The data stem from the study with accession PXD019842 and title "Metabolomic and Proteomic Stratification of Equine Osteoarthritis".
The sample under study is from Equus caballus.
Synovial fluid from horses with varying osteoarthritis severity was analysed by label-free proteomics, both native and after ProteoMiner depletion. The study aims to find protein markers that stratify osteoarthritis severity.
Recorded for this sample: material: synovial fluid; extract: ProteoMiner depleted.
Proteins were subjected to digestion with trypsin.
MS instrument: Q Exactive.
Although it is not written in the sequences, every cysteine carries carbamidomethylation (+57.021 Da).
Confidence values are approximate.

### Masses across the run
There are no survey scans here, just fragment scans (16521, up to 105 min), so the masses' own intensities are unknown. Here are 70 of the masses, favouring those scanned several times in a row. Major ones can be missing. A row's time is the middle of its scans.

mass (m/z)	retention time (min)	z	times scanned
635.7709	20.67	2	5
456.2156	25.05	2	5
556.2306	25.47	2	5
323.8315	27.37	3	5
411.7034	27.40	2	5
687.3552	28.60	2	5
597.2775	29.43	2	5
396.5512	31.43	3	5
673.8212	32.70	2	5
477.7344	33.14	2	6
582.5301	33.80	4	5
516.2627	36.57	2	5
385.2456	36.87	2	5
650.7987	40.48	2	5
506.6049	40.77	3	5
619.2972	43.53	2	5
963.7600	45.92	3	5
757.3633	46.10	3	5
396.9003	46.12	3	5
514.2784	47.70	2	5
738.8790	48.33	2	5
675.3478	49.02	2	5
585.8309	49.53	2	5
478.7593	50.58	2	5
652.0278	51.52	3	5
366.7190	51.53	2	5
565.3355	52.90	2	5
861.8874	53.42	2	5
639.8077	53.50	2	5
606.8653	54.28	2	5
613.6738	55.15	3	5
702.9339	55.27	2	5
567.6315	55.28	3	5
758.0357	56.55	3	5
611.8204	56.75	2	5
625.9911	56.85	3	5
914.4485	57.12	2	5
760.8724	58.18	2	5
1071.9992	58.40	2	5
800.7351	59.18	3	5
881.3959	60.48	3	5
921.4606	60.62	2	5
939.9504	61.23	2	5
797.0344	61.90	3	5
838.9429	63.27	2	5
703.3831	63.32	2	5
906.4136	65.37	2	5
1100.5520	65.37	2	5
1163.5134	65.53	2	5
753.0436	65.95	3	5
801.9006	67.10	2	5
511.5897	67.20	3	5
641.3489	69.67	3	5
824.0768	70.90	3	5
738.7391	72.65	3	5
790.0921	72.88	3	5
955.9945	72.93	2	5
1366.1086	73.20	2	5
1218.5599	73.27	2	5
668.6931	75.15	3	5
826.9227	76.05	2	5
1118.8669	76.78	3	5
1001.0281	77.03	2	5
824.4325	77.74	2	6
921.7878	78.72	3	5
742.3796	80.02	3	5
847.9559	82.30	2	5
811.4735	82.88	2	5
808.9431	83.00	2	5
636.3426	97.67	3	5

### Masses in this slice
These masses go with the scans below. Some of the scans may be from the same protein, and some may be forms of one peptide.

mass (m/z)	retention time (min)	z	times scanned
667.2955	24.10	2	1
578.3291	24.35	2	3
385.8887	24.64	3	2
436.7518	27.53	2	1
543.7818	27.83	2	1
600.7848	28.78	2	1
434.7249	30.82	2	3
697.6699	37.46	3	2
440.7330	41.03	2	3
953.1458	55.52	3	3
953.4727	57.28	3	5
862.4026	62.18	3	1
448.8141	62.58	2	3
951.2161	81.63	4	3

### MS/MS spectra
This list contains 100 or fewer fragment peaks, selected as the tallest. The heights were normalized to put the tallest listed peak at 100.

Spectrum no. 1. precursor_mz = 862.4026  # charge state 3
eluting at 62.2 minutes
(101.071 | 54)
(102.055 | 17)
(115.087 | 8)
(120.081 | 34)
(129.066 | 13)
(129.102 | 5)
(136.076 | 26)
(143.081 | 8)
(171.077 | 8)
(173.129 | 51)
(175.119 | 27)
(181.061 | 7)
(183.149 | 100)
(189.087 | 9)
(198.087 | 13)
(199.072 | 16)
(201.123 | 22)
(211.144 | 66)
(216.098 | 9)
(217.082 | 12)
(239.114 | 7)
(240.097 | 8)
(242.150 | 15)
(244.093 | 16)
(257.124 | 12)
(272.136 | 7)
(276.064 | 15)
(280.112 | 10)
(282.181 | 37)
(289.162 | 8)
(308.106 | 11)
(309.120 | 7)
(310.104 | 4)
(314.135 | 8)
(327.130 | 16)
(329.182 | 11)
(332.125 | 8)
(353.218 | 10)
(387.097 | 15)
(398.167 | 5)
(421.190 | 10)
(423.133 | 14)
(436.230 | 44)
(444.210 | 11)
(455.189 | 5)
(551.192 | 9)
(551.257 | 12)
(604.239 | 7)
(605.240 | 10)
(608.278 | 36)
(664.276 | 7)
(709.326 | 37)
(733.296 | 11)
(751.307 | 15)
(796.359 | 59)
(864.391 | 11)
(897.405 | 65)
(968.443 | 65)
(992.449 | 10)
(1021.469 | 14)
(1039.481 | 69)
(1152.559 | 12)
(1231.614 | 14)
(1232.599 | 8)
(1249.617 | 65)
Matched peaks: y(1) at 175.119; y(2) at 289.162; y(3) at 436.230; y(4) at 551.257; y(5) at 608.278; y(6) at 709.326; y(7) at 796.359; y(8) at 897.405; y(9) at 968.443; y(10) at 1039.481; y(11) at 1152.559; y(12) at 1249.617; b(2) at 201.123; b(3) at 329.182; b(4) at 444.210; b(5) at 604.239; b(6) at 751.307; b(7) at 864.391; b(8) at 992.449; y(2)-NH3 at 272.136; y(10)-H2O at 1021.469; y(12)-H2O at 1231.614; y(12)-NH3 at 1232.599; b(6)-H2O at 733.296; a(2) at 173.129; AA-CO internal at 115.087; AA internal at 143.081; TS-H2O internal at 171.077; PL-CO internal at 183.149; TS internal at 189.087; QS-H2O internal at 198.087; SE-H2O internal at 199.072; PL internal at 211.144; QS internal at 216.098; SE internal at 217.082; LQ internal at 242.150; QD internal at 244.093; QQ internal at 257.124; DC internal at 276.064; CF-CO internal at 280.112; PLA internal at 282.181; CF internal at 308.106; SEP internal at 314.135; PLAA internal at 353.218; CFL internal at 421.190; DCF internal at 423.133; QDCF internal at 551.192; Imm-Q at 101.071; Imm-E at 102.055; Imm-F at 120.081
First choice: SLQDCFLQQSEPLAATSTGDFNR
Confidence: 99%

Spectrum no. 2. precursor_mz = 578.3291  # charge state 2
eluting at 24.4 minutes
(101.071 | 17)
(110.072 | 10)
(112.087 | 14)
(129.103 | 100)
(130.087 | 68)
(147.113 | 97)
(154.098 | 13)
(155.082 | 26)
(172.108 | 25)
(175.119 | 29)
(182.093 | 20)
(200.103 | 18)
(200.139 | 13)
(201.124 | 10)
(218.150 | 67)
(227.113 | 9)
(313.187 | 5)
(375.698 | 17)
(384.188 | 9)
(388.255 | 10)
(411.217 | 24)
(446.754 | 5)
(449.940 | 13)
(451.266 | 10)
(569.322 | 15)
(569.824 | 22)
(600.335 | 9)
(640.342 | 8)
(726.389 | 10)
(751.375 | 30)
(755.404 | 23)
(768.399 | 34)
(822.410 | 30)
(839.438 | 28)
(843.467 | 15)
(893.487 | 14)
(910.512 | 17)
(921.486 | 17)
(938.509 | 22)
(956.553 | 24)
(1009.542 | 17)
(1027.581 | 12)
Matched peaks: y(1) at 147.113; y(2) at 218.150; y(4) at 388.255; y(6) at 600.335; y(8) at 843.467; y(9) at 956.553; y(10) at 1027.581; b(2) at 200.103; b(3) at 313.187; b(7) at 768.399; b(8) at 839.438; b(9) at 938.509; b(10) at 1009.542; y(1)-H2O at 129.103; y(1)-NH3 at 130.087; y(2)-H2O at 200.139; y(2)-NH3 at 201.124; b(2)-H2O at 182.093; b(7)-NH3 at 751.375; b(7)-H2O++ at 375.698; b(8)-NH3 at 822.410; b(8)-H2O++ at 411.217; b(9)-NH3 at 921.486; a(1) at 101.071; a(2) at 172.108; a(9) at 910.512; precursor-H2O++ at 569.322; Imm-R-NH3 at 112.087
First choice: QAISRPDAVAK
Confidence: 99%

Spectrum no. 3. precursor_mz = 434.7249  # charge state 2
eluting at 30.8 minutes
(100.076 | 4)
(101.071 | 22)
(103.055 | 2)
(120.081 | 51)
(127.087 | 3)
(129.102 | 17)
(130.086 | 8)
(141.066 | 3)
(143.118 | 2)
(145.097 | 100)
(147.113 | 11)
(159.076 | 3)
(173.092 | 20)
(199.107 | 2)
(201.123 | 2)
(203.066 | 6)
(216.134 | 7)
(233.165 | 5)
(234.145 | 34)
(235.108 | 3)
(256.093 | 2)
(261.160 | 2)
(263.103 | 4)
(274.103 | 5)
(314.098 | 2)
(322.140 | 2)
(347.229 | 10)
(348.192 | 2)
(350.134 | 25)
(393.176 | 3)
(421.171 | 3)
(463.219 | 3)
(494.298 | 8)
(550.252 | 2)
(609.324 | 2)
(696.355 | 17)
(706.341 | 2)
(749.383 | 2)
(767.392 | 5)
Matched peaks: y(1) at 147.113; y(2) at 234.145; y(3) at 347.229; y(4) at 494.298; y(5) at 609.324; y(6) at 696.355; y(7) at 767.392; b(2) at 173.092; y(1)-H2O at 129.102; y(1)-NH3 at 130.086; y(2)-H2O at 216.134; y(7)-H2O at 749.383; a(2) at 145.097; AS-H2O internal at 141.066; AS internal at 159.076; IS internal at 201.123; SD internal at 203.066; FI-CO internal at 233.165; DF-CO internal at 235.108; ASD-H2O internal at 256.093; FI internal at 261.160; DF internal at 263.103; ASD internal at 274.103; FIS internal at 348.192; SDF internal at 350.134; ASDF internal at 421.171; SDFI internal at 463.219; Imm-F at 120.081
First choice: TASDFISK
Confidence: 99%

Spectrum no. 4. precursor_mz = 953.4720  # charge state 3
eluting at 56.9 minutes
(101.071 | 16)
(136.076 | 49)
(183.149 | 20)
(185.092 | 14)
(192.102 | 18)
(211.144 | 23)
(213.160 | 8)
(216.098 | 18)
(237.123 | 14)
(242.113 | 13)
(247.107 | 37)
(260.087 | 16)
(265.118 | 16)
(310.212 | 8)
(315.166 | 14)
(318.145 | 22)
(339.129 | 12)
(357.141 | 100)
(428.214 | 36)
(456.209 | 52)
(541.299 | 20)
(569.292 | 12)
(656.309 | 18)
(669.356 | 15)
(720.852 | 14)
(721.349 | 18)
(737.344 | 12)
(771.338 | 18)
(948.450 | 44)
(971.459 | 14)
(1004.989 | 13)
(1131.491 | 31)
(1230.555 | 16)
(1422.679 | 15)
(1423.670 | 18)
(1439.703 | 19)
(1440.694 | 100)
Matched peaks: y(6) at 656.309; y(7) at 771.338; y(9) at 971.459; y(10) at 1131.491; y(11) at 1230.555; y(13) at 1440.694; y(13)++ at 720.852; y(18)++ at 948.450; y(19)++ at 1004.989; b(2) at 265.118; b(7) at 737.344; y(13)-H2O at 1422.679; y(13)-NH3 at 1423.670; b(2)-H2O at 247.107; b(3)-H2O at 318.145; a(2) at 237.123; LP-CO internal at 183.149; PS internal at 185.092; LP internal at 211.144; VL internal at 213.160; SQ internal at 216.098; PSG internal at 242.113; SGD internal at 260.087; VPL internal at 310.212; SQV internal at 315.166; PSGD internal at 357.141; PSGDV internal at 456.209; Imm-Q at 101.071; Imm-Y at 136.076; y(13)++ 13C at 721.349
First choice: YTASSQVLLPSGDVPLVCTVN[Deamidated]HSNGNK
Confidence: 70%
Competing matches: YTASSQVLLPSGDVPLVCTVNHSN[Deamidated]GNK (15%)
These differ only in where the modification sits.

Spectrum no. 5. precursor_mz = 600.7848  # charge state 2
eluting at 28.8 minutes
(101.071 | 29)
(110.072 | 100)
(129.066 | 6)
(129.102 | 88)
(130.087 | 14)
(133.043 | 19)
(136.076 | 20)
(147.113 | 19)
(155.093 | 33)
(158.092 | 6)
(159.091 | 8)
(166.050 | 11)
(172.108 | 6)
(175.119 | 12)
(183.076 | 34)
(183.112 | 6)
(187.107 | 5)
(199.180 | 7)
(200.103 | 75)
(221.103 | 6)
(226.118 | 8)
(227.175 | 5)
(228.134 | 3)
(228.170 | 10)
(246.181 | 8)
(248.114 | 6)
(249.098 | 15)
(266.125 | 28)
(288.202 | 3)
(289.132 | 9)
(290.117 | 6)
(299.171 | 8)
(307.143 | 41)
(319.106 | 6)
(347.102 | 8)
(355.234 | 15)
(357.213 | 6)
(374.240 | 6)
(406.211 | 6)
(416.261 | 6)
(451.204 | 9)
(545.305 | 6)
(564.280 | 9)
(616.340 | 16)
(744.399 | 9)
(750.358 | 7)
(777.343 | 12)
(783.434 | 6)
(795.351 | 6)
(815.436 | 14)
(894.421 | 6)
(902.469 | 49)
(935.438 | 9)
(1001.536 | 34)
Matched peaks: y(1) at 147.113; y(2) at 307.143; y(3) at 406.211; y(5) at 564.280; y(6) at 750.358; y(8) at 935.438; b(2) at 266.125; b(4) at 451.204; b(7) at 795.351; b(8) at 894.421; y(1)-H2O at 129.102; y(1)-NH3 at 130.087; y(2)-H2O at 289.132; y(2)-NH3 at 290.117; b(2)-H2O at 248.114; b(2)-NH3 at 249.098; b(7)-H2O at 777.343; Imm-Q at 101.071; Imm-H at 110.072; Imm-C(cam) at 133.043; Imm-W at 159.091
First choice: HQGQWGTVCK
Confidence: 99%
Likely interfering peptide: AQVSAQAEQLR/2 at m/z 600.82, with y(1) at 175.119; b(2) at 200.103; y(2) at 288.202; b(3) at 299.171; y(3) at 416.261; y(4) at 545.305; y(5) at 616.340; y(6) at 744.399; y(7) at 815.436; y(8) at 902.469; y(9) at 1001.536

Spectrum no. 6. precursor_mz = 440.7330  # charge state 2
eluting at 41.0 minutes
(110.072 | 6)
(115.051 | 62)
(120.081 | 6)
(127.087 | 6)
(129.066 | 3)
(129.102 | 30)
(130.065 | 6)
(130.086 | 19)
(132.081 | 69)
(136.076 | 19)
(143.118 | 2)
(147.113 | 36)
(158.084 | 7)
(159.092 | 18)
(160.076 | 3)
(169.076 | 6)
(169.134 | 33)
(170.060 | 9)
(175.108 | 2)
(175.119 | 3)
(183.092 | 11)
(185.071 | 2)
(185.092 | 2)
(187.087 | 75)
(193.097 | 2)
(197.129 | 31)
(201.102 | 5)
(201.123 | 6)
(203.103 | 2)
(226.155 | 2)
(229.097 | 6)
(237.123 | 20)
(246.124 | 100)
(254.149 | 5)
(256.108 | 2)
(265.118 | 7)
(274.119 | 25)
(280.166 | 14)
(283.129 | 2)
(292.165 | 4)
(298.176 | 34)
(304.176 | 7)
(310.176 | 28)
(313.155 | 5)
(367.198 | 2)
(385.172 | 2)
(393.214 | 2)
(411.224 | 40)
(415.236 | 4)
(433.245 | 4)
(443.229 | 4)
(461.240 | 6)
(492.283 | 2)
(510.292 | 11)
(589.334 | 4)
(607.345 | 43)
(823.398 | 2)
Matched peaks: y(1) at 147.113; y(2) at 310.176; y(3) at 411.224; y(4) at 510.292; y(5) at 607.345; y(5)++ at 304.176; b(2) at 274.119; y(1)-H2O at 129.102; y(1)-NH3 at 130.086; y(2)-H2O at 292.165; y(3)-H2O at 393.214; y(4)-H2O at 492.283; y(5)-H2O at 589.334; b(2)-H2O at 256.108; a(2) at 246.124; PV-CO internal at 169.134; PV internal at 197.129; VT internal at 201.123; TY-CO internal at 237.123; TY internal at 265.118; PVT-H2O internal at 280.166; PVT internal at 298.176; PVTY internal at 461.240; Imm-Y at 136.076; Imm-W at 159.092
First choice: SWPVTYK
Confidence: 99%

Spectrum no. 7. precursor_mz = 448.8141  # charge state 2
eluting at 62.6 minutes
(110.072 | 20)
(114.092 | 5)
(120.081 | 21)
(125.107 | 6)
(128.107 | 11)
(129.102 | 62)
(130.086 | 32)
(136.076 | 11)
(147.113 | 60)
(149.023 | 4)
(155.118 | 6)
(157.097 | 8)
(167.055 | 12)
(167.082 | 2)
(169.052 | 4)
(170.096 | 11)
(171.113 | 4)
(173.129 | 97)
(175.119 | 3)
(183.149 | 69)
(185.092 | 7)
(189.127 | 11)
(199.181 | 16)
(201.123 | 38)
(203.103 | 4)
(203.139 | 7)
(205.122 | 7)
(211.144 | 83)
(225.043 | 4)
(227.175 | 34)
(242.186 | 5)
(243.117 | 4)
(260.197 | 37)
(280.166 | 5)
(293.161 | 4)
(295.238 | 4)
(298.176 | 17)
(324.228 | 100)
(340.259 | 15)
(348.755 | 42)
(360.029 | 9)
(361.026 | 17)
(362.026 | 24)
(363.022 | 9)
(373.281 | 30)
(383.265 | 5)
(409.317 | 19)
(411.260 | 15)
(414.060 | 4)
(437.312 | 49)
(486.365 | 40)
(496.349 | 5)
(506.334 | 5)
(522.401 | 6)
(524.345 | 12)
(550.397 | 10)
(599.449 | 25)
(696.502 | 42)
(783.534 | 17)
Matched peaks: y(1) at 147.113; y(2) at 260.197; y(3) at 373.281; y(4) at 486.365; y(5) at 599.449; y(6) at 696.502; y(6)++ at 348.755; y(7) at 783.534; b(2) at 201.123; b(3) at 298.176; b(4) at 411.260; b(5) at 524.345; y(1)-H2O at 129.102; y(1)-NH3 at 130.086; y(2)-H2O at 242.186; y(7)-H2O++ at 383.265; b(3)-H2O at 280.166; b(5)-H2O at 506.334; a(2) at 173.129; a(5) at 496.349; SP-CO internal at 157.097; SP-H2O internal at 167.082; PL-CO internal at 183.149; SP internal at 185.092; LL-CO internal at 199.181; PL internal at 211.144; LL internal at 227.175; PLL internal at 324.228; LLL internal at 340.259; PLLL internal at 437.312; PLLLL internal at 550.397
First choice: ISPLLLLK
Confidence: 99%

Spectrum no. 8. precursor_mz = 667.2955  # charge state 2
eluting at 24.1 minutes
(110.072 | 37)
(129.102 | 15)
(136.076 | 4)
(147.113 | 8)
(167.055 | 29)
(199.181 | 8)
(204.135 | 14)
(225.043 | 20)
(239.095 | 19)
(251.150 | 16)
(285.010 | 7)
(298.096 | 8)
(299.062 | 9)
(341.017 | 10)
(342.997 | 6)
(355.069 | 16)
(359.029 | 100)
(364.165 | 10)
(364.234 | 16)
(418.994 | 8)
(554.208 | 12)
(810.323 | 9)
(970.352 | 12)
Matched peaks: y(1) at 147.113; y(2) at 204.135; y(3) at 364.165; y(7) at 810.323; y(8) at 970.352; y(9)++ at 554.208; b(3) at 364.234; y(1)-H2O at 129.102; a(2) at 199.181; Imm-H at 110.072
First choice: ILHCSCQACGK
Confidence: 99%

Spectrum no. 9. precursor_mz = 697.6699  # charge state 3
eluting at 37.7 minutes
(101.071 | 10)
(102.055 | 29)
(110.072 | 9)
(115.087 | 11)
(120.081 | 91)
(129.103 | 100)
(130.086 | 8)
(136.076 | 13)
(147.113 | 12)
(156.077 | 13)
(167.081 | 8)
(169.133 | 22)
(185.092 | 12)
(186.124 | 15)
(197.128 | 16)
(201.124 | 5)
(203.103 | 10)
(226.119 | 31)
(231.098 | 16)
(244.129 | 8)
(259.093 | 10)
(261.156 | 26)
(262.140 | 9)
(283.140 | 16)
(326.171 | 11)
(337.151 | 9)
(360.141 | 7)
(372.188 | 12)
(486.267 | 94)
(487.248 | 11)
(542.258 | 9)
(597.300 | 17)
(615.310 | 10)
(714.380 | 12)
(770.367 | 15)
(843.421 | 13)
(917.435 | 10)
Matched peaks: y(1) at 147.113; y(2) at 261.156; y(4) at 486.267; y(5) at 615.310; y(6) at 714.380; y(7) at 843.421; b(8) at 770.367; b(9) at 917.435; y(1)-H2O at 129.103; y(1)-NH3 at 130.086; y(2)-NH3 at 244.129; y(3)-NH3 at 372.188; b(3)-H2O at 283.140; PV-CO internal at 169.133; TT-H2O internal at 185.092; GK internal at 186.124; PV internal at 197.128; TT internal at 203.103; PQ internal at 226.119; TE internal at 231.098; EE internal at 259.093; PVE internal at 326.171; TEE internal at 360.141; Imm-Q at 101.071; Imm-E at 102.055; Imm-F at 120.081
First choice: DGKPVESGFTTEEVQ[Deamidated]PQNK
Confidence: 75%
Competing matches: DGKPVESGFTTEEVQPQN[Deamidated]K (10%)
These differ only in where the modification sits.

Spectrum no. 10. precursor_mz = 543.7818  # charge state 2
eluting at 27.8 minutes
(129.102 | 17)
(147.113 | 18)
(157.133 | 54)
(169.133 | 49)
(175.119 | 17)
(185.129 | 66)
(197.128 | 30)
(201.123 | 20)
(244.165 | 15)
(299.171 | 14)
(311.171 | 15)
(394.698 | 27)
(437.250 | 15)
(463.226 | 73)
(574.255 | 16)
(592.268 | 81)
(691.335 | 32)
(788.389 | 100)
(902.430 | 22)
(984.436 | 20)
Matched peaks: y(1) at 175.119; y(5) at 463.226; y(6) at 592.268; y(7) at 691.335; y(8) at 788.389; y(8)++ at 394.698; y(9) at 902.430; b(2) at 185.129; b(3) at 299.171; y(6)-H2O at 574.255; a(2) at 157.133; PV-CO internal at 169.133; PV internal at 197.128; NPV internal at 311.171
First choice: IANPVEGSSGR
Confidence: 99%

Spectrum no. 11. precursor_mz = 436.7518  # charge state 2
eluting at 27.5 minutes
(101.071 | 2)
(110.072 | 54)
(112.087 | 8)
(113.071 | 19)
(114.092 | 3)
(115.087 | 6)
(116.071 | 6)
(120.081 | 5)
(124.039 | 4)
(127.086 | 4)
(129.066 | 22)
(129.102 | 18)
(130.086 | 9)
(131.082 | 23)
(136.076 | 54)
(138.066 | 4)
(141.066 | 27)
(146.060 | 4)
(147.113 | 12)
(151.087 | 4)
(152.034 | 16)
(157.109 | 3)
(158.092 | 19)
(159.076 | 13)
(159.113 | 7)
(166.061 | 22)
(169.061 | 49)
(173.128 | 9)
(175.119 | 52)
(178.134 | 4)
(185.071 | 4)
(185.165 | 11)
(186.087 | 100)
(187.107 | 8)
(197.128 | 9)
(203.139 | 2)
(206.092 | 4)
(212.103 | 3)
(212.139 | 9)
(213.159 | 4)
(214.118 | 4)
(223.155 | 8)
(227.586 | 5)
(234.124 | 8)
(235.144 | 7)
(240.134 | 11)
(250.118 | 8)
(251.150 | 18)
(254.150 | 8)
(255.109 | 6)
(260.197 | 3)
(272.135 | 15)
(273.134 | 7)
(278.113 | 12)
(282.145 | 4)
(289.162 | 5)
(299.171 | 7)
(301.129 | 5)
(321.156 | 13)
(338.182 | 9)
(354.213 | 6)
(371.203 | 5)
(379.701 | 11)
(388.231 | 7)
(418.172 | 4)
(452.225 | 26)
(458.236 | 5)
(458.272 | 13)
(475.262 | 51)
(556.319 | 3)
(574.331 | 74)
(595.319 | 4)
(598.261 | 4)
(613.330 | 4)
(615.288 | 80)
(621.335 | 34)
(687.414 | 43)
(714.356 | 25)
Matched peaks: y(1) at 175.119; y(2) at 289.162; y(3) at 388.231; y(4) at 475.262; y(5) at 574.331; y(6) at 687.414; b(2) at 186.087; b(3) at 299.171; y(1)-H2O at 157.109; y(2)-NH3 at 272.135; y(3)-NH3 at 371.203; y(4)-NH3 at 458.236; y(5)-H2O at 556.319; b(2)-NH3 at 169.061; b(3)-NH3 at 282.145; a(2) at 158.092; Imm-Q at 101.071; Imm-R-NH3 at 112.087
First choice: GQIVSVNR
Confidence: 99%

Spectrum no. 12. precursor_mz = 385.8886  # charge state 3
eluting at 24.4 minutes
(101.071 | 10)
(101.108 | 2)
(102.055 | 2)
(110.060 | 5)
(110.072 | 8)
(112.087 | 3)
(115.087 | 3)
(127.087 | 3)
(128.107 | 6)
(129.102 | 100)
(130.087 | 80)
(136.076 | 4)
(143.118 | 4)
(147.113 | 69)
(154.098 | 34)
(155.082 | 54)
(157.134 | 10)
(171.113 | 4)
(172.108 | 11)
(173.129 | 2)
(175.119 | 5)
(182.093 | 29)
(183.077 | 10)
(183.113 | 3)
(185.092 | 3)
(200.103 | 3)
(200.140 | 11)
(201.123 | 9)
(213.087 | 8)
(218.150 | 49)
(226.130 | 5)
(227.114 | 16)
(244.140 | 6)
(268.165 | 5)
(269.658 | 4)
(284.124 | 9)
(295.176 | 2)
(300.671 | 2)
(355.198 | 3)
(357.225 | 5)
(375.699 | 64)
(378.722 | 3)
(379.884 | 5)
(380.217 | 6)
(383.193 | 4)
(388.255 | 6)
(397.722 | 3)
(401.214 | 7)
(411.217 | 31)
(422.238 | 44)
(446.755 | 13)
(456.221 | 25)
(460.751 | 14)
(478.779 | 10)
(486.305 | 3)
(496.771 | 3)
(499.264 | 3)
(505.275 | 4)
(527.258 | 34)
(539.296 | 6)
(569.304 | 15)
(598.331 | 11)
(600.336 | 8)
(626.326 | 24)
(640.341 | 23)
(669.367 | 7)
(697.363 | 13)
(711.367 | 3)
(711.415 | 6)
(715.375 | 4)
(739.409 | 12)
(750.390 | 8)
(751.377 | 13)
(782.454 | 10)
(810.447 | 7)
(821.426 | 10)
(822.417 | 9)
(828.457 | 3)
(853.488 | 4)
The same neutral mass as scan 2, at another charge and at about the same time. Shared peaks include that scan's b(2), y(1), y(2), y(4) and y(6).
Matched peaks: y(1) at 147.113; y(2) at 218.150; y(4) at 388.255; y(6) at 600.336; y(6)++ at 300.671; y(7)++ at 378.722; y(8)++ at 422.238; y(9)++ at 478.779; b(2) at 200.103; b(10)++ at 505.275; y(1)-H2O at 129.102; y(1)-NH3 at 130.087; y(2)-H2O at 200.140; y(2)-NH3 at 201.123; y(7)-NH3 at 739.409; b(2)-H2O at 182.093; b(2)-NH3 at 183.077; b(3)-H2O at 295.176; b(4)-NH3 at 383.193; b(5)-NH3 at 539.296; b(5)-H2O++ at 269.658; b(7)-H2O at 750.390; b(7)-NH3 at 751.377; b(7)-H2O++ at 375.699; b(8)-H2O at 821.426; b(8)-NH3 at 822.417; b(8)-H2O++ at 411.217; b(9)-H2O++ at 460.751; a(1) at 101.071; a(2) at 172.108; precursor-H2O+++ at 379.884; AV-CO internal at 143.118; AV internal at 171.113; PD-CO internal at 185.092; PD internal at 213.087; SR-H2O internal at 226.130; SR internal at 244.140; PDA internal at 284.124; ISR internal at 357.225; SRPD internal at 456.221; Imm-K at 101.108; Imm-R-NH3 at 112.087; precursor-H2O+++ 13C at 380.217
First choice: QAISRPDAVAK
Confidence: 99%

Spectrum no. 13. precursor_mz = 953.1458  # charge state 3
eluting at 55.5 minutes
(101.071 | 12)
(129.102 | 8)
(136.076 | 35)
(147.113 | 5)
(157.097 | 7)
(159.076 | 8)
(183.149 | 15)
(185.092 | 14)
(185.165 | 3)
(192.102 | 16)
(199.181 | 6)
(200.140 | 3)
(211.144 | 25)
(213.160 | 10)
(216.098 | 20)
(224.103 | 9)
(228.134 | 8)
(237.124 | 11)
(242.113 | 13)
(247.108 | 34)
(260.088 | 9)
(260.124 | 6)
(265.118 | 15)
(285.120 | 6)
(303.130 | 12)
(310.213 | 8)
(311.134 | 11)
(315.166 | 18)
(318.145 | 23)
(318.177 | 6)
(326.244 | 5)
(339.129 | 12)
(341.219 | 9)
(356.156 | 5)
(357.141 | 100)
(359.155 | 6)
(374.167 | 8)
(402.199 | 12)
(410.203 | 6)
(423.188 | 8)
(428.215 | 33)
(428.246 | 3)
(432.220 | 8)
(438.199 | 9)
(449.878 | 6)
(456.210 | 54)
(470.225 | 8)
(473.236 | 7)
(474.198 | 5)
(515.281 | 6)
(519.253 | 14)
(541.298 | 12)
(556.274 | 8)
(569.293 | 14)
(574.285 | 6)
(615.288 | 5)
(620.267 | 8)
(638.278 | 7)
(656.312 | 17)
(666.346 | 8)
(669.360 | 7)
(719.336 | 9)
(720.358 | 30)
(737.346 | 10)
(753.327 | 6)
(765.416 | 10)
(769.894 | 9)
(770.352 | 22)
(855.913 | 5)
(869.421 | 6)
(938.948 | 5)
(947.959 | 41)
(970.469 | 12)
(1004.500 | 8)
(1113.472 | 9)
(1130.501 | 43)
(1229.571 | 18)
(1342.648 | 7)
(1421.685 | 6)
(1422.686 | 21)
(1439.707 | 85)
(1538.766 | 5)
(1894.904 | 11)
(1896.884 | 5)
Matched peaks: y(1) at 147.113; y(3) at 318.177; y(4) at 432.220; y(5) at 519.253; y(6) at 656.312; y(7) at 770.352; y(8) at 869.421; y(9) at 970.469; y(10) at 1130.501; y(11) at 1229.571; y(11)++ at 615.288; y(12) at 1342.648; y(13) at 1439.707; y(13)++ at 720.358; y(14) at 1538.766; y(14)++ at 769.894; y(16)++ at 855.913; y(18) at 1894.904; y(18)++ at 947.959; y(19)++ at 1004.500; b(2) at 265.118; b(4) at 423.188; b(6) at 638.278; b(7) at 737.346; y(1)-H2O at 129.102; y(7)-NH3 at 753.327; y(10)-NH3 at 1113.472; y(13)-H2O at 1421.685; y(13)-NH3 at 1422.686; y(18)-H2O++ at 938.948; b(2)-H2O at 247.108; b(3)-H2O at 318.145; b(6)-H2O at 620.267; b(7)-H2O at 719.336; a(2) at 237.124; PS-CO internal at 157.097; AS internal at 159.076; LP-CO internal at 183.149; PS internal at 185.092; VL-CO internal at 185.165; QV-CO internal at 200.140; LP internal at 211.144; VL internal at 213.160; SQ internal at 216.098; PSG-H2O internal at 224.103; QV internal at 228.134; PSG internal at 242.113; SGD internal at 260.088; TAS internal at 260.124; SSQ-H2O internal at 285.120; SSQ internal at 303.130; VPL internal at 310.213; SQV internal at 315.166; VLL internal at 326.244; QVL internal at 341.219; PSGD internal at 357.141; SGDV internal at 359.155; ASSQ internal at 374.167; SSQV internal at 402.199; PSGDV internal at 456.210; Imm-Q at 101.071; Imm-Y at 136.076
First choice: YTASSQVLLPSGDVPLVCTVNHSNGNK
Confidence: 99%

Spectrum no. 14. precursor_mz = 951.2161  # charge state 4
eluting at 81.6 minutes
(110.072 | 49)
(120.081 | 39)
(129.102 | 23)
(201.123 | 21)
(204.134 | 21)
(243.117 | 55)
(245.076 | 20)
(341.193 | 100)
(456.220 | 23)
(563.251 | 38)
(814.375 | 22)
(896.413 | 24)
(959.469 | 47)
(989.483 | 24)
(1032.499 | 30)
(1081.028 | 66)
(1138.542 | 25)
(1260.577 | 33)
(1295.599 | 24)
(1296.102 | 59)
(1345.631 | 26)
Matched peaks: y(2) at 204.134; y(3) at 341.193; y(4) at 456.220; y(8) at 989.483; y(18)++ at 1032.499; y(19)++ at 1081.028; y(20)++ at 1138.542; y(22)++ at 1260.577; y(23)++ at 1296.102; y(24)++ at 1345.631; y(1)-H2O at 129.102; SL internal at 201.123; DE internal at 245.076; Imm-H at 110.072; Imm-F at 120.081
First choice: VSNGAGPMVVSLVADEN[Deamidated]PFAQGALRSEDCFILDHGK
Confidence: 80%
Competing matches: VSN[Deamidated]GAGPMVVSLVADENPFAQGALRSEDCFILDHGK (5%)
These differ only in where the modification sits.

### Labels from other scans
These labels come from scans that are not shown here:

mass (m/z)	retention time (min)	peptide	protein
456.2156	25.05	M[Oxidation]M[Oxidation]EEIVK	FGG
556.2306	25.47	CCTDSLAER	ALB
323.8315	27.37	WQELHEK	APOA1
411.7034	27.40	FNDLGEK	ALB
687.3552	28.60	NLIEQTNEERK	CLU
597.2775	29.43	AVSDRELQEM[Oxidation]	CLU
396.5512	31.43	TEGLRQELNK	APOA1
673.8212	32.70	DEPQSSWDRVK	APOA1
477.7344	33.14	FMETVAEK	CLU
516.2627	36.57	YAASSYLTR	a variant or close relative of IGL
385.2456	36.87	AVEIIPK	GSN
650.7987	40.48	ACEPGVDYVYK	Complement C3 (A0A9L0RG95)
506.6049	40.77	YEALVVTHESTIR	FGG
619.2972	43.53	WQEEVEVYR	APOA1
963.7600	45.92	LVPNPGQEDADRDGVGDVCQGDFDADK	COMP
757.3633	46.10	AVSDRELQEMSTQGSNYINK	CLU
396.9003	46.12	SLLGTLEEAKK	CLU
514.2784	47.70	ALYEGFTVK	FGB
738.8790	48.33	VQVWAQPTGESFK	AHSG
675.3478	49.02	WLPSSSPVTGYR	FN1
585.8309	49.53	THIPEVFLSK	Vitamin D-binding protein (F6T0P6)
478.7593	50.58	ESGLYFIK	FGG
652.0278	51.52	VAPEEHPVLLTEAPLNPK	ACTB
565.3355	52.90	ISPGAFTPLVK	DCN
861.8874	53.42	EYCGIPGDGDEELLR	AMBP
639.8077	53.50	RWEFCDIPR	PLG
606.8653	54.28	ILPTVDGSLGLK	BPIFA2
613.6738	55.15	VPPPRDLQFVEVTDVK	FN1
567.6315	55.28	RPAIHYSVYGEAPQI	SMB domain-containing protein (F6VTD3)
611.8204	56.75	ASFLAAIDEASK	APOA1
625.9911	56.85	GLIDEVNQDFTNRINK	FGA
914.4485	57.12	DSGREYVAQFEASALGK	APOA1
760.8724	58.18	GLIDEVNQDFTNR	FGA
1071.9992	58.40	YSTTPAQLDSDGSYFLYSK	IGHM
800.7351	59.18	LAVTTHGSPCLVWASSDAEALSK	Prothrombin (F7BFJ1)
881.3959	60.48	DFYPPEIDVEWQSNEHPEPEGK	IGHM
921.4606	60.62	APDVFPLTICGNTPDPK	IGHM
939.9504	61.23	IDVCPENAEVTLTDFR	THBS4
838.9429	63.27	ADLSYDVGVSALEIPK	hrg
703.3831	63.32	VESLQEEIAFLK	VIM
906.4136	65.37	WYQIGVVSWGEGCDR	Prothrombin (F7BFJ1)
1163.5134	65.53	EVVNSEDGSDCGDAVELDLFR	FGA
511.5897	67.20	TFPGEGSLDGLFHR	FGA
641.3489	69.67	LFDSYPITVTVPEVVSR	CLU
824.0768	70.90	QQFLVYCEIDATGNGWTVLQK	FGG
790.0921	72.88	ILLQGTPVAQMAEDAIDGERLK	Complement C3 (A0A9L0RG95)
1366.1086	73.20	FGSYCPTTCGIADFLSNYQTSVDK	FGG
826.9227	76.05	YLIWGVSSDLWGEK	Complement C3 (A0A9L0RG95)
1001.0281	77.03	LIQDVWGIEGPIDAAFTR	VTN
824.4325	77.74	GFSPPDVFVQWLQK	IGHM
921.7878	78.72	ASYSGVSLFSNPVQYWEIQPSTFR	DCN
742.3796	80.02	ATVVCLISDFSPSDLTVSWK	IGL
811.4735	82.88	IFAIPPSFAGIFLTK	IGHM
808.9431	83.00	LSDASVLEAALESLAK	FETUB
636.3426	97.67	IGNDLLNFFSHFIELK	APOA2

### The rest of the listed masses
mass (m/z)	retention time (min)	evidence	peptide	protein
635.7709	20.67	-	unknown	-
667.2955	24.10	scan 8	ILHCSCQACGK	NBL1
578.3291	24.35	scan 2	QAISRPDAVAK	IGHM
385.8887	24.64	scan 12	QAISRPDAVAK	IGHM
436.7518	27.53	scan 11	GQIVSVNR	C4a anaphylatoxin (A0A9L0R7H5)
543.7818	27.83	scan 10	IANPVEGSSGR	PCBP1
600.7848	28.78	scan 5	HQGQWGTVCK	CD5L
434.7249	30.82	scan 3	TASDFISK	GSN
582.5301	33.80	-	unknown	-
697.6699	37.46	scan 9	DGKPVESGFTTEEVQ[Deamidated]PQNK (site uncertain)	IGHM
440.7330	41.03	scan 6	SWPVTYK	IGHM
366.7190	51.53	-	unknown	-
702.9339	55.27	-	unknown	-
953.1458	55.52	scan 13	YTASSQVLLPSGDVPLVCTVNHSNGNK	IGHM
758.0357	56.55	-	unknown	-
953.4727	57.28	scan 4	YTASSQVLLPSGDVPLVCTVN[Deamidated]HSNGNK (site uncertain)	IGHM
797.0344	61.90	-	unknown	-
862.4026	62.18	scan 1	SLQDCFLQQSEPLAATSTGDFNR	THBS4
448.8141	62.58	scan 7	ISPLLLLK	SERPINF2
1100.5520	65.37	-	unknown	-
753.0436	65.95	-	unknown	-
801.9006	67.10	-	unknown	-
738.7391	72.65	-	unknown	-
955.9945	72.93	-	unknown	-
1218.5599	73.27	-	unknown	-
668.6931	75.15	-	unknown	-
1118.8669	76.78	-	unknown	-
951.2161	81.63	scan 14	VSNGAGPMVVSLVADEN[Deamidated]PFAQGALRSEDCFILDHGK (site uncertain)	GSN
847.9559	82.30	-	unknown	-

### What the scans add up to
- Scans 2, 4, 6, 9, 12 and 13: 4 peptides of Ig mu chain C region (IGHM, A0A3Q2H908). These scans cover residues 196-222, 278-296, 298-304 and 443-453 of its 601 residues.
- Scans 3 and 14: 2 peptides of Gelsolin (GSN, Q28372). These scans cover residues 252-287 and 310-317 of its 731 residues.